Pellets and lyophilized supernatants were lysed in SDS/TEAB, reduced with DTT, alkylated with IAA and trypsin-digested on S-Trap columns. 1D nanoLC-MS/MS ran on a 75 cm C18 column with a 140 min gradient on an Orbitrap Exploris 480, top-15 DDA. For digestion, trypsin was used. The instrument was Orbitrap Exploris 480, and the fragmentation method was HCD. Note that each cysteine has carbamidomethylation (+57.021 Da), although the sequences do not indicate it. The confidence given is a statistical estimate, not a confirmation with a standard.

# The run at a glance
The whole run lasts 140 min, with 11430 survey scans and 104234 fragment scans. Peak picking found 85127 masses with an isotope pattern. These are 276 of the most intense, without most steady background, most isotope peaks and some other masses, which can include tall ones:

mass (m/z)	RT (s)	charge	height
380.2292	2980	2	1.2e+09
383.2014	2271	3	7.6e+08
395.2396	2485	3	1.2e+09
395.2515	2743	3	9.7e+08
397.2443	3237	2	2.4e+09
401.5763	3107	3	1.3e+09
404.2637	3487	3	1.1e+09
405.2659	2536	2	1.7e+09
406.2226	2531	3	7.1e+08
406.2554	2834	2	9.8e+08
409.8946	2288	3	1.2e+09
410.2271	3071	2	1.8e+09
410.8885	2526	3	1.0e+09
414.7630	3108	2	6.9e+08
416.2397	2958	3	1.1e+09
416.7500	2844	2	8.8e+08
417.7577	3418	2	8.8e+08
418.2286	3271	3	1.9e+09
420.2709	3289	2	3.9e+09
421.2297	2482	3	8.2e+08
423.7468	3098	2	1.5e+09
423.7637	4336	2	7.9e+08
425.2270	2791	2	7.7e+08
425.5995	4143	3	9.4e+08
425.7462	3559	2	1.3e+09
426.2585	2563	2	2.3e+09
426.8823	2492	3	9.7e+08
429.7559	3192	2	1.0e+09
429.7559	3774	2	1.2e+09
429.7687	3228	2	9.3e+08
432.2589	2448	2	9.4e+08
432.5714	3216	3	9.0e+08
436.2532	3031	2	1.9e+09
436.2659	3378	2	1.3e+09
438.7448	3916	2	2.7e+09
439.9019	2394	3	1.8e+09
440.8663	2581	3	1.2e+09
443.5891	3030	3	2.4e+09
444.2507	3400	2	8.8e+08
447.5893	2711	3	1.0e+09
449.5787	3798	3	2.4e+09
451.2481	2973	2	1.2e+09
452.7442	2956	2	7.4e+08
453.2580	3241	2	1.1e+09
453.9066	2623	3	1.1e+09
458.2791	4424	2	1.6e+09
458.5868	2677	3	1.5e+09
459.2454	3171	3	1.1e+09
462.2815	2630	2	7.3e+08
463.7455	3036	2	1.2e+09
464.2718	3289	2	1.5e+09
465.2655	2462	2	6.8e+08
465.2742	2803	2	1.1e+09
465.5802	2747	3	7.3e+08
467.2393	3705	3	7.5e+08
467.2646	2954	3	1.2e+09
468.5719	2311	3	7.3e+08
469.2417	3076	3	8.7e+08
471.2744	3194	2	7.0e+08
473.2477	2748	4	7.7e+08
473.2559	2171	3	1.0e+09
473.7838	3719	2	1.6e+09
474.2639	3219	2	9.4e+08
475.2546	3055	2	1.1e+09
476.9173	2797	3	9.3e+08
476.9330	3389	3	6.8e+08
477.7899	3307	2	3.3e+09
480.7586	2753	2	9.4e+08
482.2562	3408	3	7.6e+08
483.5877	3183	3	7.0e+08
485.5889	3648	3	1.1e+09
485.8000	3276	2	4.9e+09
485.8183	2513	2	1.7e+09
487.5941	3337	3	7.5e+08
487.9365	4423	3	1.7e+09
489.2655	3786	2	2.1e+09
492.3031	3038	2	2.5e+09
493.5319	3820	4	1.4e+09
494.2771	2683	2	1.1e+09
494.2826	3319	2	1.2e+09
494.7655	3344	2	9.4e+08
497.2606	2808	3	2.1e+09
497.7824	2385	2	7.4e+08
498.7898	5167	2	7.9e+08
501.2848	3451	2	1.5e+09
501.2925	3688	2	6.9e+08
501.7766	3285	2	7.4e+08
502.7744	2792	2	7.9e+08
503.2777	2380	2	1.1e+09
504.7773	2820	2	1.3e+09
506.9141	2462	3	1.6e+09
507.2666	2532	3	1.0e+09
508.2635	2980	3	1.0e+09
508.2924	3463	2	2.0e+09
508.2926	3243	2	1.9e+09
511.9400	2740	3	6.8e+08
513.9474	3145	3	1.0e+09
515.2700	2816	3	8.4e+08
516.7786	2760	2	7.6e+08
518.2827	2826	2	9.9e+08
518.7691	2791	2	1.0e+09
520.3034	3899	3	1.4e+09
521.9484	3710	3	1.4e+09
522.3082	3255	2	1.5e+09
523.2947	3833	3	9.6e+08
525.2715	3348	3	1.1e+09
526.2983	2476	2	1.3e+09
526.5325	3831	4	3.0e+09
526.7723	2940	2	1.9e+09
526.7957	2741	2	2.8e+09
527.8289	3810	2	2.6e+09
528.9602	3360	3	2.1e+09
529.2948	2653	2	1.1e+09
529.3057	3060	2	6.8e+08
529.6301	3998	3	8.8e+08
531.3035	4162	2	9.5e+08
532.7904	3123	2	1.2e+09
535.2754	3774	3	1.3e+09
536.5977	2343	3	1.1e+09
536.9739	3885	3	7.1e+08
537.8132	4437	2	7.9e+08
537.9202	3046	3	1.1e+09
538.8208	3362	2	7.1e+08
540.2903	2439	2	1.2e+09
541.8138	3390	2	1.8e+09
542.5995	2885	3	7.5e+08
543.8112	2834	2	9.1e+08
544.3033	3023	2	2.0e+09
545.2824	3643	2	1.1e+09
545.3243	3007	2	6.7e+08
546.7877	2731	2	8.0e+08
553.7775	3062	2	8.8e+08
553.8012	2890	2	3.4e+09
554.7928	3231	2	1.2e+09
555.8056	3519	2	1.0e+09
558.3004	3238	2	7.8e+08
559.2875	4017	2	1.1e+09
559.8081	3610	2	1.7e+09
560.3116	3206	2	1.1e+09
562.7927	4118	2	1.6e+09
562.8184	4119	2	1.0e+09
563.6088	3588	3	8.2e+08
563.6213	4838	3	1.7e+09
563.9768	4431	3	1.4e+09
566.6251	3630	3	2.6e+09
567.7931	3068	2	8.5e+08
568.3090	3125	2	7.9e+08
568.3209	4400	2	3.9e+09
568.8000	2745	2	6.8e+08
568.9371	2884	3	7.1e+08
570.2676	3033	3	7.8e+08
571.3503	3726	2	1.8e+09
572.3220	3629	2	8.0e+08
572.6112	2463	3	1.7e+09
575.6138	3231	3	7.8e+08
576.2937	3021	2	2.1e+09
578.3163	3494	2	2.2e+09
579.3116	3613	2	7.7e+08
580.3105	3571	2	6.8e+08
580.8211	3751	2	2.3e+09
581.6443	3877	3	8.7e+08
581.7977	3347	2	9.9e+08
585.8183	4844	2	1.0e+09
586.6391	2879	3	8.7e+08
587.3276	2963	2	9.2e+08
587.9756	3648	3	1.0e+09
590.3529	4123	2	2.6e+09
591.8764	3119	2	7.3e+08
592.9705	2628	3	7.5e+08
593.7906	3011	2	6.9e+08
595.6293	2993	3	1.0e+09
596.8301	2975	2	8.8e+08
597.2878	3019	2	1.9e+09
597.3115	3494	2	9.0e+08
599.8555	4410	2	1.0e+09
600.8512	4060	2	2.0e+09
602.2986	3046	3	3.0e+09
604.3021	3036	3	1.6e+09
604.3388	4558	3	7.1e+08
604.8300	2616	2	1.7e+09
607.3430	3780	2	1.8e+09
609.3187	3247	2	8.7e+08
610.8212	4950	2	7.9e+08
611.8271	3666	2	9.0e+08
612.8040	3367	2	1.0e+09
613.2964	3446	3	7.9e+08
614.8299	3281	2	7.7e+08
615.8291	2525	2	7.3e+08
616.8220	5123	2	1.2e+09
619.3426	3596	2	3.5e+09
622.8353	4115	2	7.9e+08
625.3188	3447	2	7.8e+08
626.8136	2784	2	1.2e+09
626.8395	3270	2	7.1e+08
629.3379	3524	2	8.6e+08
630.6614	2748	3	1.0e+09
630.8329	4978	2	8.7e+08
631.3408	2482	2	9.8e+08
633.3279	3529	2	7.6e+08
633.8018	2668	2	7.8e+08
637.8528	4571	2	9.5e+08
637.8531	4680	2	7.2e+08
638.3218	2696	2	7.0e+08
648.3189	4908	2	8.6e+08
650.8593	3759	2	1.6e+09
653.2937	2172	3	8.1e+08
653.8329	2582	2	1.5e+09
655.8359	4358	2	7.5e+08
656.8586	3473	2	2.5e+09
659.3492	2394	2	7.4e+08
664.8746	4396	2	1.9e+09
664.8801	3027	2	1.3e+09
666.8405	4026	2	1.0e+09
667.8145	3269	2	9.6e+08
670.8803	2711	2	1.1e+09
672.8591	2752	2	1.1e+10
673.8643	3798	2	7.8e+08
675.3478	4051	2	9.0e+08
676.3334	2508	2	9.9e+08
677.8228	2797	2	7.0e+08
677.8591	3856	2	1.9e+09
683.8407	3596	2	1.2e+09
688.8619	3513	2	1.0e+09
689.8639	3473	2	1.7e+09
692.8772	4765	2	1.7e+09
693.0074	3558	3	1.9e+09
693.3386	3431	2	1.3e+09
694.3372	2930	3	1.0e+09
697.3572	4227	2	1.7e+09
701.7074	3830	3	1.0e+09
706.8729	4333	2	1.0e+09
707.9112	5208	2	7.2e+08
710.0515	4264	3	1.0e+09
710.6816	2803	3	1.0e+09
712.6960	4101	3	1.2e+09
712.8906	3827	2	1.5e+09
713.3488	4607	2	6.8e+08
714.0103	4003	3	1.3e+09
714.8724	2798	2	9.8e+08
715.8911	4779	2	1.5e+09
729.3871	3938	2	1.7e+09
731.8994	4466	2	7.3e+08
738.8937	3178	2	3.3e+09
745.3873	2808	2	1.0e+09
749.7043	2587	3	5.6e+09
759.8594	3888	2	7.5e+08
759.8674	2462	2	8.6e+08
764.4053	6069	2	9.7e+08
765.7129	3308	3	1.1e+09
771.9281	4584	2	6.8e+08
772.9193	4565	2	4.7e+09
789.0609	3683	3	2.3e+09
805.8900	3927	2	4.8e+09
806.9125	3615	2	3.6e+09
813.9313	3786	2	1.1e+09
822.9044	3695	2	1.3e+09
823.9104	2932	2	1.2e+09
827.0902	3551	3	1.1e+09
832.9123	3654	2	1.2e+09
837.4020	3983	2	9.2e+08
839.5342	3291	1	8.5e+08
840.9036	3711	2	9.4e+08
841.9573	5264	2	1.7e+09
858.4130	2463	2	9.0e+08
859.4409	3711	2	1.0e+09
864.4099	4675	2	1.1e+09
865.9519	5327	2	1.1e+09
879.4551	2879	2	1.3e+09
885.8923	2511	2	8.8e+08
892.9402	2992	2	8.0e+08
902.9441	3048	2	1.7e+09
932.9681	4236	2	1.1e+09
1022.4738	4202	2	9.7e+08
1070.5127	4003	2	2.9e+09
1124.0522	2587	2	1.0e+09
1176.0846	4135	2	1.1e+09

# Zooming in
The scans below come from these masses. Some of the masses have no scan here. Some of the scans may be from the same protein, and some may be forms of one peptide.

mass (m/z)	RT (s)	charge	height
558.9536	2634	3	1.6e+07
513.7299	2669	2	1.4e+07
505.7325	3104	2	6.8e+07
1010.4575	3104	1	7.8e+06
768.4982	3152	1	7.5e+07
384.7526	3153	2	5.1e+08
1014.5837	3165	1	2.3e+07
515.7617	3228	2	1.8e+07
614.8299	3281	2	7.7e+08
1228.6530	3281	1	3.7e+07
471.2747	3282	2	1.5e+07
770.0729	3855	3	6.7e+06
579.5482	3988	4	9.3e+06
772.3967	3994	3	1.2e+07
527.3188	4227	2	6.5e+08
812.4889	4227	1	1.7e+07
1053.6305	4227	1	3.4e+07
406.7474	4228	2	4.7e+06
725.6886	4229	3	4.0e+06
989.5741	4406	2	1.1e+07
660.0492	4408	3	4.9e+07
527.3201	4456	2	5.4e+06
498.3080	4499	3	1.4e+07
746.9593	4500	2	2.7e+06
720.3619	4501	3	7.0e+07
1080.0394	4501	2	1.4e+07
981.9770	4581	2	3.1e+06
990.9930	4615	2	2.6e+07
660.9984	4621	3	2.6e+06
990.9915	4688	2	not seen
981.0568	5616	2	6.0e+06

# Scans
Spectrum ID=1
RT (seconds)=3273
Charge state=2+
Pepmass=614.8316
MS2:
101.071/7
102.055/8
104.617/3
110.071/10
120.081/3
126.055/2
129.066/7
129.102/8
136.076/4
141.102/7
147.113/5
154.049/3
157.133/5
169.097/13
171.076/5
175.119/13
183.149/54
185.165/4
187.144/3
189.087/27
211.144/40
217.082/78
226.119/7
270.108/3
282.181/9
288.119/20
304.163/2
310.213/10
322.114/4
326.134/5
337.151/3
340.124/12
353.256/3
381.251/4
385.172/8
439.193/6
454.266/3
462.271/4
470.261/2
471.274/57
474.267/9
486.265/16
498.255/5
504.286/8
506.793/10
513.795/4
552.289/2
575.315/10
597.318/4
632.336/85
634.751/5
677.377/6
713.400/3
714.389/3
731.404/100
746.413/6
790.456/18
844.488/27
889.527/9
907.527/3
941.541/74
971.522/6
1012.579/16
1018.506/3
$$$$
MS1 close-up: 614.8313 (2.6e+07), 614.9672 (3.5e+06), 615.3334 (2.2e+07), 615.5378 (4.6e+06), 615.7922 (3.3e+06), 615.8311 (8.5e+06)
Ions assigned: 175.119: y1 +R, 304.163: y2 +E, 474.267: y4 +GI, 575.315: y5 +T, 632.336: y6 +G, 731.404: y7 +V, 844.488: y8 +I, 941.541: y9 +P, 471.274: y9++, 1012.579: y10 +A, 506.793: y10++, 217.082: b2 +SE, 288.119: b3 +A, 385.172: b4 +P, 498.255: b5 +I, 597.318: b6 +V, 713.400: y7-H2O, 462.271: y9-H2O++, 270.108: b3-H2O, 189.087: a2, 470.261: a5, 141.102: int(AP-CO), 169.097: int(AP), 183.149: int(PI-CO), 211.144: int(PI), 282.181: int(API), 310.213: int(PIV), 381.251: int(APIV), 102.055: immonium E
Best match: SEAPIVGTGIER, 99%

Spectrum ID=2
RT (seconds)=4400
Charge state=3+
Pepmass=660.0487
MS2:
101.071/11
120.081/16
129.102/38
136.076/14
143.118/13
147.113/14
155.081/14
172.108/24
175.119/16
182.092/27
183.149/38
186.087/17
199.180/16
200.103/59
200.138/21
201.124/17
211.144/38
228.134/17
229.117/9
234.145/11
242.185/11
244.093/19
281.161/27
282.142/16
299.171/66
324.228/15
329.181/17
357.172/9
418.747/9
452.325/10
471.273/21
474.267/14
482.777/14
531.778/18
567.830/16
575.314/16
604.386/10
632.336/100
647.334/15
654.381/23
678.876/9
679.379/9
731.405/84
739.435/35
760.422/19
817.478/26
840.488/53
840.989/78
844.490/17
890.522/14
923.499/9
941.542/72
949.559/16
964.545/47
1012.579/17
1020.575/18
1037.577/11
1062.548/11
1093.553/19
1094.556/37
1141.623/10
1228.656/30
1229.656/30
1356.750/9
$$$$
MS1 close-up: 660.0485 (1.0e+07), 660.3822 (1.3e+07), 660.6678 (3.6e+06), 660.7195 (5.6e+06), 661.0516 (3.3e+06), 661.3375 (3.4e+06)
Relative to scan 1, this peptide measures about 749.48 Da heavier. Recurring here: that scan's y4, y5, y6, y7, y8, y9, y9++ and y10.
Ions assigned: 175.119: y1 +R, 474.267: y4 +GIE, 575.314: y5 +T, 632.336: y6 +G, 731.405: y7 +V, 844.490: y8 +I, 941.542: y9 +P, 471.273: y9++, 1012.579: y10 +A, 1141.623: y11 +E, 1228.656: y12 +S, 1356.750: y13 +K, 678.876: y13++, 840.488: y16++ +PLL, 200.103: b2 +QA, 299.171: b3 +V, 567.830: b11++, 182.092: b2-H2O, 281.161: b3-H2O, 282.142: b3-NH3, 604.386: b6-H2O, 1020.575: b10-NH3, 101.071: a1, 172.108: a2, 654.381: parent-NH3+++, 183.149: int(PL-CO), 211.144: int(PL), 242.185: int(LK), 324.228: int(PLL), 329.181: int(GTGI), 452.325: int(PLLK), 679.379: y13++ iso1, 840.989: y16++ iso1, 1229.656: y12 iso1
Best match: QAVPLLKSEAPIVGTGIER, 99%

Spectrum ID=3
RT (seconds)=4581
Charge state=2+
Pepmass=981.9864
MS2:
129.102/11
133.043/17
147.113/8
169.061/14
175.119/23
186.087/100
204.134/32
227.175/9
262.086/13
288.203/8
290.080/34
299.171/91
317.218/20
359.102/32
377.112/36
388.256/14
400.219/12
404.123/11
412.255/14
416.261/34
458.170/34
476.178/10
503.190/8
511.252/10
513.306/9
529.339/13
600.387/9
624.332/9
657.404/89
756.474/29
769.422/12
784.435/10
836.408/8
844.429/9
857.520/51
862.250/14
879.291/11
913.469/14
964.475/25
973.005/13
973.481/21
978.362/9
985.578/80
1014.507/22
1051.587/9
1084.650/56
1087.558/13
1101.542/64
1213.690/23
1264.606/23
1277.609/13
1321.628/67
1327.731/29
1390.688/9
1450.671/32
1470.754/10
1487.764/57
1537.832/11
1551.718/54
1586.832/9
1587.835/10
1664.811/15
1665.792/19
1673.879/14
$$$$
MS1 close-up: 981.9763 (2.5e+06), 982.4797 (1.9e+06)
Ions assigned: 147.113: y1 +K, 204.134: y2 +G, 317.218: y3 +L, 388.256: y4 +A, 913.469: y9, 1014.507: y10 +T, 1101.542: y11 +S, 1264.606: y12 +Y, 1321.628: y13 +G, 1450.671: y14 +E, 1551.718: y15 +T, 1664.811: y16 +L, 186.087: b2 +GQ, 299.171: b3 +I, 412.255: b4 +L, 513.306: b5 +T, 129.102: y1-H2O, 169.061: b2-NH3, 624.332: b6-H2O, 973.481: parent-NH3++, 227.175: int(IL)
Best match: GQILTEGYSTEN(-17.03)GELALGK, 70%

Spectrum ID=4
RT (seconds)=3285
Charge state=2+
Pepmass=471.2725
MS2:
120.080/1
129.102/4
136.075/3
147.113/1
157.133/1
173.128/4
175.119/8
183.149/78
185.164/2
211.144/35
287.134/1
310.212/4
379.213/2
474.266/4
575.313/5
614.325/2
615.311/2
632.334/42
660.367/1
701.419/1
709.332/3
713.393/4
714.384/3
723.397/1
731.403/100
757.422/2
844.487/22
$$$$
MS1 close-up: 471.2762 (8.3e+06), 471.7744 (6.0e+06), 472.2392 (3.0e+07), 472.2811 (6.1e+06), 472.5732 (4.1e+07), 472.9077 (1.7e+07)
Against scan 1, the neutral mass is about 287.12 Da lighter. The two peak together, so the shorter may have broken off the longer in the ion source. Recurring here: that scan's y1, y4, y5, y6, y7 and y8. Shifted by that mass: that scan's b5 to 211.144 (b2 here).
Ions assigned: 175.119: y1 +R, 474.266: y4 +GIE, 575.313: y5 +T, 632.334: y6 +G, 731.403: y7 +V, 844.487: y8 +I, 211.144: b2 +PI, 310.212: b3 +V, 287.134: y2-NH3, 614.325: y6-H2O, 615.311: y6-NH3, 713.393: y7-H2O, 183.149: a2
Best match: PIVGTGIER, 99%

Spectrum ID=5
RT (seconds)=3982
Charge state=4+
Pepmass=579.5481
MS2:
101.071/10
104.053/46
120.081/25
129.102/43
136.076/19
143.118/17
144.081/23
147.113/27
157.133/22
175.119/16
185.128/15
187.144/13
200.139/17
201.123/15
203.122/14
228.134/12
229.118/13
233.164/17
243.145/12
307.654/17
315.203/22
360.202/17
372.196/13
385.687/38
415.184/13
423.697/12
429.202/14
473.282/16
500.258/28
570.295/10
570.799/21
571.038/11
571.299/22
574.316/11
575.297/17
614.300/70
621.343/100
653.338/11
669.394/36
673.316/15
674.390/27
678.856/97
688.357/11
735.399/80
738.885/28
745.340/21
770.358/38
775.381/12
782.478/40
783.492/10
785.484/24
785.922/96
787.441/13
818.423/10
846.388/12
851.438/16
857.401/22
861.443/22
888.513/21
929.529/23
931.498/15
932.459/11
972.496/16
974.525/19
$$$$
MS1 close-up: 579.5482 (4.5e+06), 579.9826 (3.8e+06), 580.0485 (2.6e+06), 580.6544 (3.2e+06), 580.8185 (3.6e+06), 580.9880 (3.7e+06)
Ions assigned: 175.119: y1 +R, 360.202: y3 +GQ, 473.282: y4 +I, 972.496: y8, 621.343: y10++ +LR, 678.856: y11++ +D, 735.399: y12++ +I, 785.922: y13++ +T, 851.438: y14++ +M, 372.196: b3 +RTN, 500.258: b4 +Q, 614.300: b5 +N, 307.654: b5++, 745.340: b6 +M, 846.388: b7 +T, 423.697: b7++, 415.184: b7-NH3++, 575.297: parent-NH3++++, 201.123: int(ID-CO), 229.118: int(ID), 101.071: immonium Q, 104.053: immonium M
Best match: RTNQNMTIDLRPICEIGQR, 99%
Likely also present: KNELALIVSPDGDAPAK [z=3] - 147.113: y1, 243.145: b2, 315.203: y3, 669.394: b6, 673.316: y7, 782.478: b7, 857.401: y9

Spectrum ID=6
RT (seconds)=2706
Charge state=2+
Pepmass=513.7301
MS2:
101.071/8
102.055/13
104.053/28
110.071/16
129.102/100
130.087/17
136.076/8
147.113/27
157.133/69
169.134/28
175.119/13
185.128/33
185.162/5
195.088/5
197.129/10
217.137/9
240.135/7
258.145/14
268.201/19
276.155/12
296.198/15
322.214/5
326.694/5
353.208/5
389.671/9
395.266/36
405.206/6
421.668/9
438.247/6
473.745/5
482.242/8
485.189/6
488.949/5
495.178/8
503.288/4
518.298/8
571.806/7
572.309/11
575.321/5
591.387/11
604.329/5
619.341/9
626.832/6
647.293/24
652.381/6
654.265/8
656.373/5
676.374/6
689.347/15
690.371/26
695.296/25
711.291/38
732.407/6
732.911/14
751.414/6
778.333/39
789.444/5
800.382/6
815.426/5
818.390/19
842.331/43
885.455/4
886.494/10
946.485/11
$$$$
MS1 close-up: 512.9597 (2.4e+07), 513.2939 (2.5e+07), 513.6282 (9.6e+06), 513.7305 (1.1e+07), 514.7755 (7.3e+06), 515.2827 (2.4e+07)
Ions assigned: 175.119: y1 +R, 654.265: y5, 711.291: y6 +G, 842.331: y7 +M, 421.668: y7++, 185.128: b2 +AL, 647.293: y6-CH4SO, 778.333: y7-CH4SO, 389.671: y7-CH4SO++, 157.133: a2, 104.053: immonium M
Best match: ALMGSNM(+15.99)MR, 50%; alternatively ALMGSNMM(+15.99)R, 45%
Localization is not certain.

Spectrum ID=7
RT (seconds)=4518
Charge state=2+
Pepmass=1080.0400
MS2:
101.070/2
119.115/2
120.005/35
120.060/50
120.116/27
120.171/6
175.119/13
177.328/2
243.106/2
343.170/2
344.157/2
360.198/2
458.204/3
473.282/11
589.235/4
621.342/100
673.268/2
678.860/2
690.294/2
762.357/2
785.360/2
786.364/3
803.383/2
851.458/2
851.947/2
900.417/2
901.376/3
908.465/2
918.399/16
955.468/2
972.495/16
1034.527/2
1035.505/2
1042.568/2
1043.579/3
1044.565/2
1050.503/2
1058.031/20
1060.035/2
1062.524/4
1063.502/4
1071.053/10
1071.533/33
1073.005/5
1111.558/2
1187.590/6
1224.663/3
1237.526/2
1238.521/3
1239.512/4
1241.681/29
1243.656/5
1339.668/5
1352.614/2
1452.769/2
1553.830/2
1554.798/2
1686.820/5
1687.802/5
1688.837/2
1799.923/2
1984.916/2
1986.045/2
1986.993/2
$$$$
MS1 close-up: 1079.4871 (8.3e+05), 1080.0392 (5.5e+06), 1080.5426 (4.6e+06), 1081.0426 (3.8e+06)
Relative to scan 5, this peptide measures about 156.10 Da lighter. Shared peaks include that scan's y1, y3, y4, y8, y10++ and y11++. Shifted by that mass: that scan's b4 to 344.157 (b3 here), b5 to 458.204 (b4 here), b6 to 589.235 (b5 here), b7 to 690.294 (b6 here).
Ions assigned: 175.119: y1 +R, 360.198: y3 +GQ, 473.282: y4 +I, 762.357: y6 +CE, 972.495: y8 +PI, 1241.681: y10 +LR, 621.342: y10++, 678.860: y11++ +D, 851.458: y14++ +MTI, 908.465: y15++ +N, 344.157: b3 +TNQ, 458.204: b4 +N, 589.235: b5 +M, 690.294: b6 +T, 803.383: b7 +I, 918.399: b8 +D, 1187.590: b10 +LR, 1686.820: b14, 343.170: y3-NH3, 955.468: y8-NH3, 1111.558: y9-NH3, 1224.663: y10-NH3, 1339.668: y11-NH3, 1452.769: y12-NH3, 1553.830: y13-NH3, 673.268: b6-NH3, 785.360: b7-H2O, 901.376: b8-NH3, 1071.053: parent-H2O++, 1071.533: parent-NH3++, 101.070: immonium Q
Best match: TNQNMTIDLRPICEIGQR, 99%

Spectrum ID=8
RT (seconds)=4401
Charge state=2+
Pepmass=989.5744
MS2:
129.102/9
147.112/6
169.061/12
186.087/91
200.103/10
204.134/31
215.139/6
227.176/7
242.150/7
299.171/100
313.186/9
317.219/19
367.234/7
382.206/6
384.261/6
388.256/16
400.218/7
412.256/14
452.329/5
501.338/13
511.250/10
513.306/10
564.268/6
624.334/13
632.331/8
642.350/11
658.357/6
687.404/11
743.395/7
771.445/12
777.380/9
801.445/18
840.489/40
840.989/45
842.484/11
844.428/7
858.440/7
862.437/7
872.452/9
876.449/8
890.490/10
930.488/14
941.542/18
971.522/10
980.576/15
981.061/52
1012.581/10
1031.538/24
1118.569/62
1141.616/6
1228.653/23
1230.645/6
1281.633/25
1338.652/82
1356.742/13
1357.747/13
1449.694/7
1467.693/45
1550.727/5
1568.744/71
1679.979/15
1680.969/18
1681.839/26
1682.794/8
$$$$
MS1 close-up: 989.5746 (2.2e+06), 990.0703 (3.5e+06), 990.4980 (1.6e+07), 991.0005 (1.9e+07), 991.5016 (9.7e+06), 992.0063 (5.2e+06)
Same neutral mass as scan 2, in a different charge state and at about the same time. Shared peaks include that scan's b3, y6, y9, y10, y11, y12, y13 and y16++.
Ions assigned: 632.331: y6, 941.542: y9 +PIV, 1012.581: y10 +A, 1141.616: y11 +E, 1228.653: y12 +S, 1356.742: y13 +K, 1679.979: y16 +PLL, 840.489: y16++, 200.103: b2 +QA, 299.171: b3 +V, 400.218: y3-NH3, 981.061: parent-NH3++, 367.234: int(PIVG), 840.989: y16++ iso1, 1357.747: y13 iso1, 1680.969: y16 iso1
Best match: QAVPLLKSEAPIVGTGIER, 90%
Likely also present: GQILTEGYSTENGELALGK [z=2] - 147.112: y1, 186.087: b2, 204.134: y2, 317.219: y3, 388.256: y4, 412.256: b4, 501.338: y5, 513.306: b5, 642.350: b6, 687.404: y7, 801.445: y8, 930.488: y9, 1031.538: y10, 1118.569: y11, 1281.633: y12, 1338.652: y13, 1467.693: y14, 1568.744: y15, 1681.839: y16

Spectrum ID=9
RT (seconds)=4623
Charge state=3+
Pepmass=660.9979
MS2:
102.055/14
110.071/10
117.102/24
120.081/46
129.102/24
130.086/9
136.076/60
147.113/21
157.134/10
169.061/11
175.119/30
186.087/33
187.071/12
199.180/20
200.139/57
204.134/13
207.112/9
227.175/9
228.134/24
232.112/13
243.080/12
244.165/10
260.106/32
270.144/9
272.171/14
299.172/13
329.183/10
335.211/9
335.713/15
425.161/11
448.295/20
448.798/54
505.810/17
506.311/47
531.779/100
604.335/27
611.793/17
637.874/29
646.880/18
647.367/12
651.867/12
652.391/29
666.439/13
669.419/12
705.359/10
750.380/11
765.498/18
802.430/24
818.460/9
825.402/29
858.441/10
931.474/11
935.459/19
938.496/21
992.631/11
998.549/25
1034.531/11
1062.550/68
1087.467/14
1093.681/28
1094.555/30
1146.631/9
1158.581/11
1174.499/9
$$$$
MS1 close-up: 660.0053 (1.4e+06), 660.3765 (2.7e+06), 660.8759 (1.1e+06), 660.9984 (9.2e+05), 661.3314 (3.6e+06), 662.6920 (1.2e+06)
Ions assigned: 147.113: y1 +K, 204.134: y2 +G, 802.430: y8, 931.474: y9 +E, 186.087: b2 +GQ, 299.172: b3 +I, 129.102: y1-H2O, 130.086: y1-NH3, 169.061: b2-NH3, 102.055: immonium E, 136.076: immonium Y
Best match: GQILTEGYSTEN(+0.98)GELALGK, 80%

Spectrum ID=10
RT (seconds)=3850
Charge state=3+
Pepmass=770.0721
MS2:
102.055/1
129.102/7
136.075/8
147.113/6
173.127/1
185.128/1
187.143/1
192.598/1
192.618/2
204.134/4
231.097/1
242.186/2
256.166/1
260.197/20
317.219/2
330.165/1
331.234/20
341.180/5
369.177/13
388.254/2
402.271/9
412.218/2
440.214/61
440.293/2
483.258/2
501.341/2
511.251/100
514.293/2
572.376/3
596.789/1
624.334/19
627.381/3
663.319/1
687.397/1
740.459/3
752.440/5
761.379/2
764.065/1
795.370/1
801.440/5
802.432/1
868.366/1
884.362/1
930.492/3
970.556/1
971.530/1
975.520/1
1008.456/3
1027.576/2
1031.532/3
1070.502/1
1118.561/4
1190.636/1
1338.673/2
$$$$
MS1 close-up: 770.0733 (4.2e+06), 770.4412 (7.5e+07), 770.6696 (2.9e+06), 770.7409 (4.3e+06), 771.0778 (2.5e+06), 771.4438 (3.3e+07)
Ions assigned: 147.113: y1 +K, 204.134: y2 +G, 317.219: y3 +L, 388.254: y4 +A, 501.341: y5 +L, 687.397: y7 +GE, 801.440: y8 +N, 930.492: y9 +E, 1031.532: y10 +T, 1118.561: y11 +S, 1338.673: y13 +GY, 514.293: b5, 627.381: b6 +I, 740.459: b7 +L, 970.556: b9 +TE, 1027.576: b10 +G, 1190.636: b11 +Y, 129.102: y1-H2O, 173.127: a2, 764.065: parent-H2O+++, 102.055: immonium E, 136.075: immonium Y
Best match: VTKGQILTEGYSTENGELALGK, 99%

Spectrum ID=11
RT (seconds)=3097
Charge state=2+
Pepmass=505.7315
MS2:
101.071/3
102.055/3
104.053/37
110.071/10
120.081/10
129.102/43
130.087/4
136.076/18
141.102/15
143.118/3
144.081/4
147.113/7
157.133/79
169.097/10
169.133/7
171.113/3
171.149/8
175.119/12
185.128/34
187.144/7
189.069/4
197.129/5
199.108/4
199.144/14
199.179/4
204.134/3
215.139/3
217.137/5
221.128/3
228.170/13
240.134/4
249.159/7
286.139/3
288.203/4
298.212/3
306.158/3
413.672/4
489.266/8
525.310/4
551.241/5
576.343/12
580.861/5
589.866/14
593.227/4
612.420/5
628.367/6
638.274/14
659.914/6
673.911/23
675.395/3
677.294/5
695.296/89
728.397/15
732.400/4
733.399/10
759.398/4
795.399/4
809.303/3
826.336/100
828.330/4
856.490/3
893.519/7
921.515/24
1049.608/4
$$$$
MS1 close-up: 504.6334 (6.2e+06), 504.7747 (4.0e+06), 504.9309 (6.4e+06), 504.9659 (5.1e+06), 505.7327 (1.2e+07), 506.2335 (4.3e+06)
Ions assigned: 175.119: y1 +R, 306.158: y2 +M, 551.241: y4 +NM, 638.274: y5 +S, 695.296: y6 +G, 826.336: y7 +M, 413.672: y7++, 185.128: b2 +AL, 809.303: y7-NH3, 157.133: a2, 189.069: int(MG), 104.053: immonium M
Best match: ALMGSNMMR, 99%

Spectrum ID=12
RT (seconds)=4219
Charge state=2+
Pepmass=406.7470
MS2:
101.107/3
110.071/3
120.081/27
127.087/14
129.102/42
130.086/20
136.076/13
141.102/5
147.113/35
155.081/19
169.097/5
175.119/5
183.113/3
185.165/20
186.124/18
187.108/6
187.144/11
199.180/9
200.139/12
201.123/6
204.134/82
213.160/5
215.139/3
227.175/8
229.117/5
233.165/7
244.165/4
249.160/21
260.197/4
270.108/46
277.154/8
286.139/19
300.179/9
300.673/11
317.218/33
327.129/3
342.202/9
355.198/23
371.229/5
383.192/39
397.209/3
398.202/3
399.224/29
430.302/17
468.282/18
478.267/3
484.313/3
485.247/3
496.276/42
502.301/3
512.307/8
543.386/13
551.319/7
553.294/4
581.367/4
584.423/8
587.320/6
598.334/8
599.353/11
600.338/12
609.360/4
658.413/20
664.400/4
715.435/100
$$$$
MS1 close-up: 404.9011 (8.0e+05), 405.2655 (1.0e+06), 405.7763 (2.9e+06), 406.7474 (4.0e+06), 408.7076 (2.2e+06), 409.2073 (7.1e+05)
Ions assigned: 147.113: y1 +K, 204.134: y2 +G, 317.218: y3 +I, 430.302: y4 +L, 543.386: y5 +I, 658.413: y6 +D, 715.435: y7 +G, 155.081: b2 +PG, 270.108: b3 +D, 383.192: b4 +I, 496.276: b5 +L, 609.360: b6 +I, 129.102: y1-H2O, 130.086: y1-NH3, 186.124: y2-H2O, 187.108: y2-NH3, 478.267: b5-H2O, 127.087: a2, 355.198: a4, 468.282: a5, 581.367: a6, 199.180: int(IL-CO), 201.123: int(DI-CO), 227.175: int(IL), 229.117: int(DI), 286.139: int(GDI), 342.202: int(DIL), 399.224: int(GDIL), 101.107: immonium K
Best match: PGDILIGK, 99%

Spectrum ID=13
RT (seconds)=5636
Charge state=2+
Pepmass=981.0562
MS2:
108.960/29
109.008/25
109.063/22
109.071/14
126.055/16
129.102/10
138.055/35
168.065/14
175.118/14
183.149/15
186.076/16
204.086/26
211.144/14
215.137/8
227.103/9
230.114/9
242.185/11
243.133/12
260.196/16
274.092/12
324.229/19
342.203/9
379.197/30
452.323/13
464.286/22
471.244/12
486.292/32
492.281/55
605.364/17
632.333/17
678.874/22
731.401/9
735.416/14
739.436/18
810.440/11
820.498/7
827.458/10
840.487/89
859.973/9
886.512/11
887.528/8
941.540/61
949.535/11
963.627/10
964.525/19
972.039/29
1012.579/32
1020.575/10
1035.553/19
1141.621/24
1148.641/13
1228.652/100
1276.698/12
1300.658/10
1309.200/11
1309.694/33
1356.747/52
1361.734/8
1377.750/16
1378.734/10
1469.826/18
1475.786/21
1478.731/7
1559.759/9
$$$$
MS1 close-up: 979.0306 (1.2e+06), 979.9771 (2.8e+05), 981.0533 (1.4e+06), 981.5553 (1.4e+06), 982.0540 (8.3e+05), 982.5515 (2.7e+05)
Relative to scan 2, the neutral mass is about 17.03 Da lighter. The peaks in common include scan 2's y7, y9, y10, y11, y12, y13, y13++ and y16++.
Ions assigned: 175.118: y1 +R, 632.333: y6, 731.401: y7 +V, 941.540: y9 +PI, 1012.579: y10 +A, 1141.621: y11 +E, 1228.652: y12 +S, 1356.747: y13 +K, 678.874: y13++, 1469.826: y14 +L, 735.416: y14++, 840.487: y16++ +PL, 379.197: b4, 492.281: b5 +L, 605.364: b6 +L, 820.498: b8 +KS, 949.535: b9 +E, 1020.575: b10 +A, 827.458: y8-NH3, 464.286: a5, 972.039: parent-H2O++, 183.149: int(PL-CO), 211.144: int(PL), 242.185: int(LK), 324.229: int(PLL), 452.323: int(PLLK)
Best match: (-17.03)-QAVPLLKSEAPIVGTGIER, 99%
Likely also present: EIVELTQLAHNLNPELK [z=2] - 243.133: b2, 260.196: y2, 342.203: b3, 471.244: b4, 486.292: y4, 964.525: y8, 1035.553: y9, 1148.641: y10, 1276.698: y11, 1361.734: b12, 1377.750: y12, 1475.786: b13

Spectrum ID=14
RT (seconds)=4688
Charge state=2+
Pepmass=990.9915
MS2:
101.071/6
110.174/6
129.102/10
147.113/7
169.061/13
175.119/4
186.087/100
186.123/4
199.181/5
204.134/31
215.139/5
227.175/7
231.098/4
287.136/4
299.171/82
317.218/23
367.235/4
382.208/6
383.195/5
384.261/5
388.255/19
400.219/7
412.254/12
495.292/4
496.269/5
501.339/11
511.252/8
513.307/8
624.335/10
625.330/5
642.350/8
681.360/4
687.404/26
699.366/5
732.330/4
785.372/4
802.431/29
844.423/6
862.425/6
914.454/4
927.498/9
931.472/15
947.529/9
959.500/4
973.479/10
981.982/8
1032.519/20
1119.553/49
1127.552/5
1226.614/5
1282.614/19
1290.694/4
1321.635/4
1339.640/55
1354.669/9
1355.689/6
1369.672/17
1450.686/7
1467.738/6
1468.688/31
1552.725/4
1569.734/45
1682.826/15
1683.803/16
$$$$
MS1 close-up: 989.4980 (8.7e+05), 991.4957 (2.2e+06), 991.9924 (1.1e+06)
Against scan 10, this peptide measures about 327.23 Da lighter. The peaks in common include that scan's y1, y2, y3, y4, y5 and y7.
Ions assigned: 147.113: y1 +K, 204.134: y2 +G, 317.218: y3 +L, 388.255: y4 +A, 501.339: y5 +L, 687.404: y7 +GE, 802.431: y8 +N(+0.98), 931.472: y9 +E, 1032.519: y10 +T, 1119.553: y11 +S, 1282.614: y12 +Y, 1339.640: y13 +G, 1468.688: y14 +E, 1569.734: y15 +T, 785.372: y15++, 1682.826: y16 +L, 186.087: b2 +GQ, 299.171: b3 +I, 412.254: b4 +L, 513.307: b5 +T, 642.350: b6 +E, 699.366: b7 +G, 862.425: b8 +Y, 129.102: y1-H2O, 186.123: y2-H2O, 914.454: y9-NH3, 1321.635: y13-H2O, 169.061: b2-NH3, 495.292: b5-H2O, 624.335: b6-H2O, 681.360: b7-H2O, 844.423: b8-H2O, 384.261: a4, 981.982: parent-H2O++, 199.181: int(IL-CO), 215.139: int(LT), 227.175: int(IL), 231.098: int(TE), 101.071: immonium Q
Best match: GQILTEGYSTEN(+0.98)GELALGK, 99%

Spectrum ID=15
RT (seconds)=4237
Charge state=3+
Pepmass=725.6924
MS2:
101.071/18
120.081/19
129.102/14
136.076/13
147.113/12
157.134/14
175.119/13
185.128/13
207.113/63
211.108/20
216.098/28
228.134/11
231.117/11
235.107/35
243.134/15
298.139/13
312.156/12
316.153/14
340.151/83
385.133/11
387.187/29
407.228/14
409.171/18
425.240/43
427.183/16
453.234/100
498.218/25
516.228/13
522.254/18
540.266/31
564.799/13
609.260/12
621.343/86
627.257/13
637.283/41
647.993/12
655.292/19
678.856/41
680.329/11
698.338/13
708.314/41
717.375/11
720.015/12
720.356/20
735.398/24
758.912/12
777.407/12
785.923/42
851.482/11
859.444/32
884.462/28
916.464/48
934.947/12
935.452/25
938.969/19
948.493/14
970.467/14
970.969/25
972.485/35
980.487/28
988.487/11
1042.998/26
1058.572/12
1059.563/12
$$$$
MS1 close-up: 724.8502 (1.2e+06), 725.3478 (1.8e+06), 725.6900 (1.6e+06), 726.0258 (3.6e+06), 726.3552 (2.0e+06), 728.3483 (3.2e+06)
Compared with scan 7, this peptide measures about 15.99 Da heavier. The peaks in common include scan 7's y1, y8, y10++ and y11++. Shifted by that mass, divided by the ion's charge: scan 7's y14++ to 859.444, y15++ to 916.464.
Ions assigned: 175.119: y1 +R, 972.485: y8, 564.799: y9++ +R, 621.343: y10++ +L, 678.856: y11++ +D, 735.398: y12++ +I, 785.923: y13++ +T, 859.444: y14++ +M(+15.99), 916.464: y15++ +N, 980.487: y16++ +Q, 216.098: b2 +TN, 777.407: y13-NH3++, 884.462: y15-CH4SO++, 948.493: y16-CH4SO++, 720.015: parent-NH3+++, 101.071: immonium Q, 720.356: parent-NH3+++ iso1
Best match: TNQNM(+15.99)TIDLRPICEIGQR, 99%

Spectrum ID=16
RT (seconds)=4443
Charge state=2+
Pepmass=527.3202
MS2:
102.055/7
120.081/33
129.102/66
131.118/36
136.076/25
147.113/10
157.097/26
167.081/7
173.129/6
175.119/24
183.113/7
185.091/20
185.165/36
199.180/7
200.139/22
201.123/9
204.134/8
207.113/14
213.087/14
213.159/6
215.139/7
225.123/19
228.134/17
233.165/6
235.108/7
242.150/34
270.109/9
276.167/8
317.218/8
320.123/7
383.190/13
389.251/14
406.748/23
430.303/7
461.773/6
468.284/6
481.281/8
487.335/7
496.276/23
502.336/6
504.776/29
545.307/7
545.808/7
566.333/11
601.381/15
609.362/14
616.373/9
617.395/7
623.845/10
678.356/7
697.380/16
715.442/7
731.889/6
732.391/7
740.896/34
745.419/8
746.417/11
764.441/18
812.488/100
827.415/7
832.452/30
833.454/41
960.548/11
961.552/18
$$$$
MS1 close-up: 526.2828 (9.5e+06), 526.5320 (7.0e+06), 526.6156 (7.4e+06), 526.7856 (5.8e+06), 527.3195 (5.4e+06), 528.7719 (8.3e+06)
Relative to scan 12, the neutral mass is about 241.15 Da heavier. Recurring here: scan 12's y1, y2, y3, y4 and y7.
Ions assigned: 147.113: y1 +K, 204.134: y2 +G, 317.218: y3 +I, 430.303: y4 +L, 715.442: y7 +GDI, 812.488: y8 +P, 406.748: y8++, 242.150: b2 +IQ, 129.102: y1-H2O, 461.773: y9-H2O++, 225.123: b2-NH3, 270.109: int(PGD), 383.190: int(PGDI), 496.276: int(PGDIL), 609.362: int(PGDILI)
Best match: IQPGDILIGK, 99%

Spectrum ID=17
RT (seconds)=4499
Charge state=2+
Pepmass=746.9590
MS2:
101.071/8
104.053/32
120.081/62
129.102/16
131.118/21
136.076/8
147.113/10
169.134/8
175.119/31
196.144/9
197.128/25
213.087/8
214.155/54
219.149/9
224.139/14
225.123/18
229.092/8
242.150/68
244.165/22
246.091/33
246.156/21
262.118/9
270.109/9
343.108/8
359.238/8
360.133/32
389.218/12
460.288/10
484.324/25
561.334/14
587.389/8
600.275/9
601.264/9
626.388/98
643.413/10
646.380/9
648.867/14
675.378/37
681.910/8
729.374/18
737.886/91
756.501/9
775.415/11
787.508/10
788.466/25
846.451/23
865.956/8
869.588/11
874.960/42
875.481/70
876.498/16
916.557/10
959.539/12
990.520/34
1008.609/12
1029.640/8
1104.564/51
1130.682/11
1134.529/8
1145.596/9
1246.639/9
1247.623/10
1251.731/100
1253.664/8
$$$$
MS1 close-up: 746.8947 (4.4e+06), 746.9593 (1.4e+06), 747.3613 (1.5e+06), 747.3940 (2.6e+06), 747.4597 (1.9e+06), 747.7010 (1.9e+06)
Compared with scan 16, this peptide measures about 439.28 Da heavier. The peaks in common include that scan's b2 and y1. Moved by the same mass, divided by the ion's charge: that scan's y2 to 643.413 (y6 here), y3 to 756.501 (y7 here), y4 to 869.588 (y8 here), y8++ to 626.388 (y12++ here).
Ions assigned: 147.113: y1 +K, 244.165: y2 +P, 643.413: y6, 756.501: y7 +I, 869.588: y8 +L, 626.388: y12++, 242.150: b2 +IQ, 129.102: y1-H2O, 681.910: y13-NH3++, 224.139: b2-H2O, 225.123: b2-NH3, 214.155: a2, 270.109: int(PGD), 101.071: immonium Q
Best match: IQPGDILIGKITPK, 90%
Likely also present: QLFNDSLNTTLAR [z=2] - 175.119: y1, 246.156: y2, 359.238: y3, 389.218: b3, 460.288: y4, 561.334: y5, 675.378: y6, 788.466: y7, 990.520: y9, 1104.564: y10, 1247.623: b11

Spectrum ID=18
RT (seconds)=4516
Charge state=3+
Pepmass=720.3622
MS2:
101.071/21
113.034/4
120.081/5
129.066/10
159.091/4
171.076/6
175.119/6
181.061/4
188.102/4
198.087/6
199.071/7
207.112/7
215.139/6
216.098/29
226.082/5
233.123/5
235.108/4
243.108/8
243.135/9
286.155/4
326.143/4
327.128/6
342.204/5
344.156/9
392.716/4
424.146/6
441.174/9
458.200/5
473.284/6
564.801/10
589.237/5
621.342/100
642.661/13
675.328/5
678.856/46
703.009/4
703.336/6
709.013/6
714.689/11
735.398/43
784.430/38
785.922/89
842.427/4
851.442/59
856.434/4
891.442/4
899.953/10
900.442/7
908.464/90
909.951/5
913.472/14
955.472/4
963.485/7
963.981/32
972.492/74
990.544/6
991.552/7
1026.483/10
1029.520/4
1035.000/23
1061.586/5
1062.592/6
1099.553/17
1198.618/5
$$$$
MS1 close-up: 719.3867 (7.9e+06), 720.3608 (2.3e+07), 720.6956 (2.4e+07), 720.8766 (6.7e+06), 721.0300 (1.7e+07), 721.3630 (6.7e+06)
Same neutral mass as scan 7, in a different charge state and at about the same time. Shared peaks include that scan's b5, y1, y4, y8, y10++, y11++, y14++ and y15++.
Ions assigned: 175.119: y1 +R, 473.284: y4 +IGQ, 972.492: y8, 564.801: y9++ +R, 621.342: y10++ +L, 678.856: y11++ +D, 735.398: y12++ +I, 785.922: y13++ +T, 851.442: y14++ +M, 908.464: y15++ +N, 1029.520: y17++ +NQ, 216.098: b2 +TN, 344.156: b3 +Q, 458.200: b4 +N, 589.237: b5 +M, 900.442: b15++, 955.472: y8-NH3, 899.953: y15-NH3++, 963.485: y16-H2O++, 963.981: y16-NH3++, 198.087: b2-H2O, 199.071: b2-NH3, 326.143: b3-H2O, 327.128: b3-NH3, 441.174: b4-NH3, 891.442: b15-H2O++, 188.102: a2, 714.689: parent-NH3+++, 215.139: int(TI), 243.108: int(NQ), 101.071: immonium Q
Best match: TNQNMTIDLRPICEIGQR, 99%
Likely also present: EIVWEPAGEGVVR [z=2] - 243.135: b2, 342.204: b3, 784.430: y8, 913.472: y9, 1099.553: y10, 1198.618: y11

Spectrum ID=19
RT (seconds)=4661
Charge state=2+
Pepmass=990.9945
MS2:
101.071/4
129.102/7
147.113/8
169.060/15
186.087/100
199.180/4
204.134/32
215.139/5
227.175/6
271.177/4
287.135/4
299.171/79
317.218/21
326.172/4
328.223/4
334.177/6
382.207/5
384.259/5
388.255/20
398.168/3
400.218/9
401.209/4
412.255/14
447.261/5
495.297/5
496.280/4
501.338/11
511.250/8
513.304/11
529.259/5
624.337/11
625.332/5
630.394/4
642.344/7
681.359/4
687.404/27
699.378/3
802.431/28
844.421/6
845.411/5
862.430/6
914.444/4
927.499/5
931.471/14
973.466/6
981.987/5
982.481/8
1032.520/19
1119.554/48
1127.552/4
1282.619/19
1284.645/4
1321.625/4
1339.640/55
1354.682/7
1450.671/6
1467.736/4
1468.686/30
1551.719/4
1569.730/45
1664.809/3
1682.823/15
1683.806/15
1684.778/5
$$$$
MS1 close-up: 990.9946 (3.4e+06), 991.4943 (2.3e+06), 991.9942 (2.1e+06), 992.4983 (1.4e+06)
The same precursor as scan 14 and at about the same time. Shared peaks include that scan's y9, y10, y11, y12, y13, y14, y15 and y16.
Ions assigned: 147.113: y1 +K, 204.134: y2 +G, 317.218: y3 +L, 388.255: y4 +A, 501.338: y5 +L, 687.404: y7 +GE, 802.431: y8 +N(+0.98), 931.471: y9 +E, 1032.520: y10 +T, 1119.554: y11 +S, 1282.619: y12 +Y, 1339.640: y13 +G, 1468.686: y14 +E, 1569.730: y15 +T, 1682.823: y16 +L, 186.087: b2 +GQ, 299.171: b3 +I, 412.255: b4 +L, 513.304: b5 +T, 642.344: b6 +E, 862.430: b8 +GY, 129.102: y1-H2O, 914.444: y9-NH3, 1321.625: y13-H2O, 1450.671: y14-H2O, 1551.719: y15-H2O, 1664.809: y16-H2O, 169.060: b2-NH3, 495.297: b5-H2O, 496.280: b5-NH3, 624.337: b6-H2O, 681.359: b7-H2O, 844.421: b8-H2O, 845.411: b8-NH3, 271.177: a3, 384.259: a4, 981.987: parent-H2O++, 982.481: parent-NH3++, 199.180: int(IL-CO), 215.139: int(LT), 227.175: int(IL), 328.223: int(ILT), 101.071: immonium Q
Best match: GQILTEGYSTEN(+0.98)GELALGK, 99%

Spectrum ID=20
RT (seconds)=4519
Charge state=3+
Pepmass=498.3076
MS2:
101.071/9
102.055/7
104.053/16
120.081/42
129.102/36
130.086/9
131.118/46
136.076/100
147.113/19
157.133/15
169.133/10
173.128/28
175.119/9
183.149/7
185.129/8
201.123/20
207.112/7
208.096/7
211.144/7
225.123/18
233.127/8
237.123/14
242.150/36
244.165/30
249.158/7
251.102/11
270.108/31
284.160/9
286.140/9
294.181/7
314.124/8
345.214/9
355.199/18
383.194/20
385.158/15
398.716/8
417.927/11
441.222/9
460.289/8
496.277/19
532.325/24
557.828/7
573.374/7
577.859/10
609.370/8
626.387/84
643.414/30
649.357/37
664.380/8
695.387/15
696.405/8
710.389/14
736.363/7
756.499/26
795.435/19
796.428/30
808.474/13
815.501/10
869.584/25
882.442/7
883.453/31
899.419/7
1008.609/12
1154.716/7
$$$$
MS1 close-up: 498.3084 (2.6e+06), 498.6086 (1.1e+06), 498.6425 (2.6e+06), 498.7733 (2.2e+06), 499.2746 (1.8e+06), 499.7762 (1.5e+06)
Same neutral mass as scan 17, in a different charge state and at about the same time. Recurring here: scan 17's b2, y1, y2, y6, y7, y8 and y12++.
Ions assigned: 147.113: y1 +K, 244.165: y2 +P, 345.214: y3 +T, 643.414: y6 +GKI, 756.499: y7 +I, 869.584: y8 +L, 1154.716: y11 +GDI, 577.859: y11++, 626.387: y12++ +P, 417.927: y12+++, 242.150: b2 +IQ, 129.102: y1-H2O, 130.086: y1-NH3, 225.123: b2-NH3, 270.108: int(PGD), 286.140: int(GDI), 383.194: int(PGDI), 496.277: int(PGDIL), 101.071: immonium Q
Best match: IQPGDILIGKITPK, 99%

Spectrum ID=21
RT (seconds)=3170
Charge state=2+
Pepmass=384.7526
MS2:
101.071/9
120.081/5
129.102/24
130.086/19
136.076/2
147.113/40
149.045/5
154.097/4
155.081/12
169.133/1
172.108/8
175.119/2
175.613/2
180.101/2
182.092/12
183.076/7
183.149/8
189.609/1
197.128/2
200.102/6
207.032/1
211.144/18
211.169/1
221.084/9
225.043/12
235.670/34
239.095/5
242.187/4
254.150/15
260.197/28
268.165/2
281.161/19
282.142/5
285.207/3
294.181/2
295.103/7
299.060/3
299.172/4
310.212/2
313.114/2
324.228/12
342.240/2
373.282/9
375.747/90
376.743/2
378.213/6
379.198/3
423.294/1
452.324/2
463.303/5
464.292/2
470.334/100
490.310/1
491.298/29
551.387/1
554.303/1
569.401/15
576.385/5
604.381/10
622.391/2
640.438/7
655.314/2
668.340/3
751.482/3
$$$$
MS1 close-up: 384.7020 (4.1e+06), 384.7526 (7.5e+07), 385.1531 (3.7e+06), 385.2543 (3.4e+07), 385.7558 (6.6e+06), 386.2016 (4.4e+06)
Relative to scan 2, the neutral mass is about 1209.63 Da lighter. Shared peaks include that scan's b2 and b3. Moved by the same mass, divided by the ion's charge: that scan's y13 to 147.113 (y1 here), y16++ to 235.670 (y4++ here).
Ions assigned: 147.113: y1 +K, 260.197: y2 +L, 373.282: y3 +L, 470.334: y4 +P, 235.670: y4++, 569.401: y5 +V, 285.207: y5++, 640.438: y6 +A, 200.102: b2 +QA, 299.172: b3 +V, 622.391: b6 +PLL, 129.102: y1-H2O, 130.086: y1-NH3, 242.187: y2-H2O, 452.324: y4-H2O, 182.092: b2-H2O, 183.076: b2-NH3, 281.161: b3-H2O, 282.142: b3-NH3, 378.213: b4-H2O, 379.198: b4-NH3, 491.298: b5-H2O, 604.381: b6-H2O, 101.071: a1, 172.108: a2, 375.747: parent-H2O++, 169.133: int(VP-CO), 183.149: int(PL-CO), 197.128: int(VP), 211.144: int(PL), 268.165: int(AVP), 310.212: int(VPL), 324.228: int(PLL), 423.294: int(VPLL)
Best match: QAVPLLK, 99%

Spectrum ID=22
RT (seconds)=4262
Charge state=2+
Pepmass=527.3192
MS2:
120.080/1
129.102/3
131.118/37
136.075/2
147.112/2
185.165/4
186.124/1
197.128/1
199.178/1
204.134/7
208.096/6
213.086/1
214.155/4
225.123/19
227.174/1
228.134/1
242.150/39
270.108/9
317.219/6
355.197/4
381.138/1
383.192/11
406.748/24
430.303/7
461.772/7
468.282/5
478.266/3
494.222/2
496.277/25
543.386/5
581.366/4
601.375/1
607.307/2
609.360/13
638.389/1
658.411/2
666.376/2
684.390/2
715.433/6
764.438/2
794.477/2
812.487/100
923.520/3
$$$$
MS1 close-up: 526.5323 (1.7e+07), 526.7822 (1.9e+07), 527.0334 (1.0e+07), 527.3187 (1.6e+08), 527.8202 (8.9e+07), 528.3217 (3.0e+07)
The same precursor as scan 16, but 3 min earlier. Recurring here: scan 16's b2, y1, y2, y3, y4, y7, y8 and y8++.
Ions assigned: 147.112: y1 +K, 204.134: y2 +G, 317.219: y3 +I, 430.303: y4 +L, 543.386: y5 +I, 658.411: y6 +D, 715.433: y7 +G, 812.487: y8 +P, 406.748: y8++, 242.150: b2 +IQ, 129.102: y1-H2O, 186.124: y2-H2O, 794.477: y8-H2O, 923.520: y9-NH3, 461.772: y9-H2O++, 225.123: b2-NH3, 494.222: b5-NH3, 607.307: b6-NH3, 214.155: a2, 199.178: int(IL-CO), 227.174: int(IL), 270.108: int(PGD), 383.192: int(PGDI), 496.277: int(PGDIL), 609.360: int(PGDILI)
Best match: IQPGDILIGK, 99%

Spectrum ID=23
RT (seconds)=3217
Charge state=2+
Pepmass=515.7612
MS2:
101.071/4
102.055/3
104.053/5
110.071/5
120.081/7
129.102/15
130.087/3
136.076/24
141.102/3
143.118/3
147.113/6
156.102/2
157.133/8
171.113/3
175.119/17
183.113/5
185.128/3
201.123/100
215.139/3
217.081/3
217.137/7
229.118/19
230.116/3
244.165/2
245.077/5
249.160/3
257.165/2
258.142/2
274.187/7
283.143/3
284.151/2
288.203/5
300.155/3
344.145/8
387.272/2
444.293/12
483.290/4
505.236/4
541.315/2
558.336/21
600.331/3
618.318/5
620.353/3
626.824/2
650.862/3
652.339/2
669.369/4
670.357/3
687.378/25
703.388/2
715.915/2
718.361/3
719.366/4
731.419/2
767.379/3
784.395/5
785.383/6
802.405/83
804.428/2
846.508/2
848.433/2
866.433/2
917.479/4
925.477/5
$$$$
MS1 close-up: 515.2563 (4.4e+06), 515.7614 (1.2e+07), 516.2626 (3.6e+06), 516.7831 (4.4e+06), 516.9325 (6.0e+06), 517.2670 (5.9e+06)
Ions assigned: 175.119: y1 +R, 274.187: y2 +V, 387.272: y3 +I, 444.293: y4 +G, 558.336: y5 +N, 687.378: y6 +E, 802.405: y7 +D, 229.118: b2 +DL, 344.145: b3 +D, 669.369: y6-H2O, 670.357: y6-NH3, 784.395: y7-H2O, 785.383: y7-NH3, 201.123: a2, 143.118: int(GI-CO), 171.113: int(GI), 217.081: int(DE-CO), 245.077: int(DE), 102.055: immonium E
Best match: DLDENGIVR, 99%

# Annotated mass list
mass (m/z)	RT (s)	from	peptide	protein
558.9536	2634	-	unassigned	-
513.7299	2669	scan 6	ALMGSNM(+15.99)MR (site uncertain)	rpoB
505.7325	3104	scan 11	ALMGSNMMR	rpoB
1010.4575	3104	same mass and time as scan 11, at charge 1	ALMGSNMMR	rpoB
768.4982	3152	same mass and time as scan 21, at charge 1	QAVPLLK	rpoB
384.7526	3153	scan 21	QAVPLLK	rpoB
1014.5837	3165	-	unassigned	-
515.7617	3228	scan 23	DLDENGIVR	rpoB
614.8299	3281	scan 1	SEAPIVGTGIER	rpoB
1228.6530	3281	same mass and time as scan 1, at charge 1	SEAPIVGTGIER	rpoB
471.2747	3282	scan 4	PIVGTGIER	rpoB
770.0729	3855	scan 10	VTKGQILTEGYSTENGELALGK	rpoB
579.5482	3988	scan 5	RTNQNMTIDLRPICEIGQR	rpoB
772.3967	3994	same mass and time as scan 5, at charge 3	RTNQNMTIDLRPICEIGQR	rpoB
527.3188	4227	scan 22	IQPGDILIGK	rpoB
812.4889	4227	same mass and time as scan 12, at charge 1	PGDILIGK	rpoB
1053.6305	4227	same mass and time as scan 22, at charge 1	IQPGDILIGK	rpoB
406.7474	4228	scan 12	PGDILIGK	rpoB
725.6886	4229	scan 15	TNQNM(+15.99)TIDLRPICEIGQR	rpoB
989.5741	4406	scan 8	QAVPLLKSEAPIVGTGIER	rpoB
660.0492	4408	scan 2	QAVPLLKSEAPIVGTGIER	rpoB
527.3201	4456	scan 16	IQPGDILIGK	rpoB
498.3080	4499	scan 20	IQPGDILIGKITPK	rpoB
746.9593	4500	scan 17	IQPGDILIGKITPK	rpoB
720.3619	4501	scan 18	TNQNMTIDLRPICEIGQR	rpoB
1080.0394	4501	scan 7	TNQNMTIDLRPICEIGQR	rpoB
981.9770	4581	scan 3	GQILTEGYSTEN(-17.03)GELALGK (uncertain)	rpoB, if the peptide is right
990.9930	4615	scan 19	GQILTEGYSTEN(+0.98)GELALGK	rpoB
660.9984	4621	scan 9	GQILTEGYSTEN(+0.98)GELALGK (uncertain)	rpoB, if the peptide is right
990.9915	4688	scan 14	GQILTEGYSTEN(+0.98)GELALGK	rpoB
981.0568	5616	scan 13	(-17.03)-QAVPLLKSEAPIVGTGIER	rpoB

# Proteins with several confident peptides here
- Scans 1, 2, 4, 5, 6, 7, 8, 10, 11, 12, 13, 14, 15, 16, 17, 18, 19, 20, 21, 22 and 23: 13 peptides of DNA-directed RNA polymerase subunit beta (rpoB, A0A4Q5HJ40, Bacteroides intestinalis). These scans cover residues 643-670, 725-765, 831-839 and 844-857 of its 1270 residues. Scans 3 and 9 may belong here too.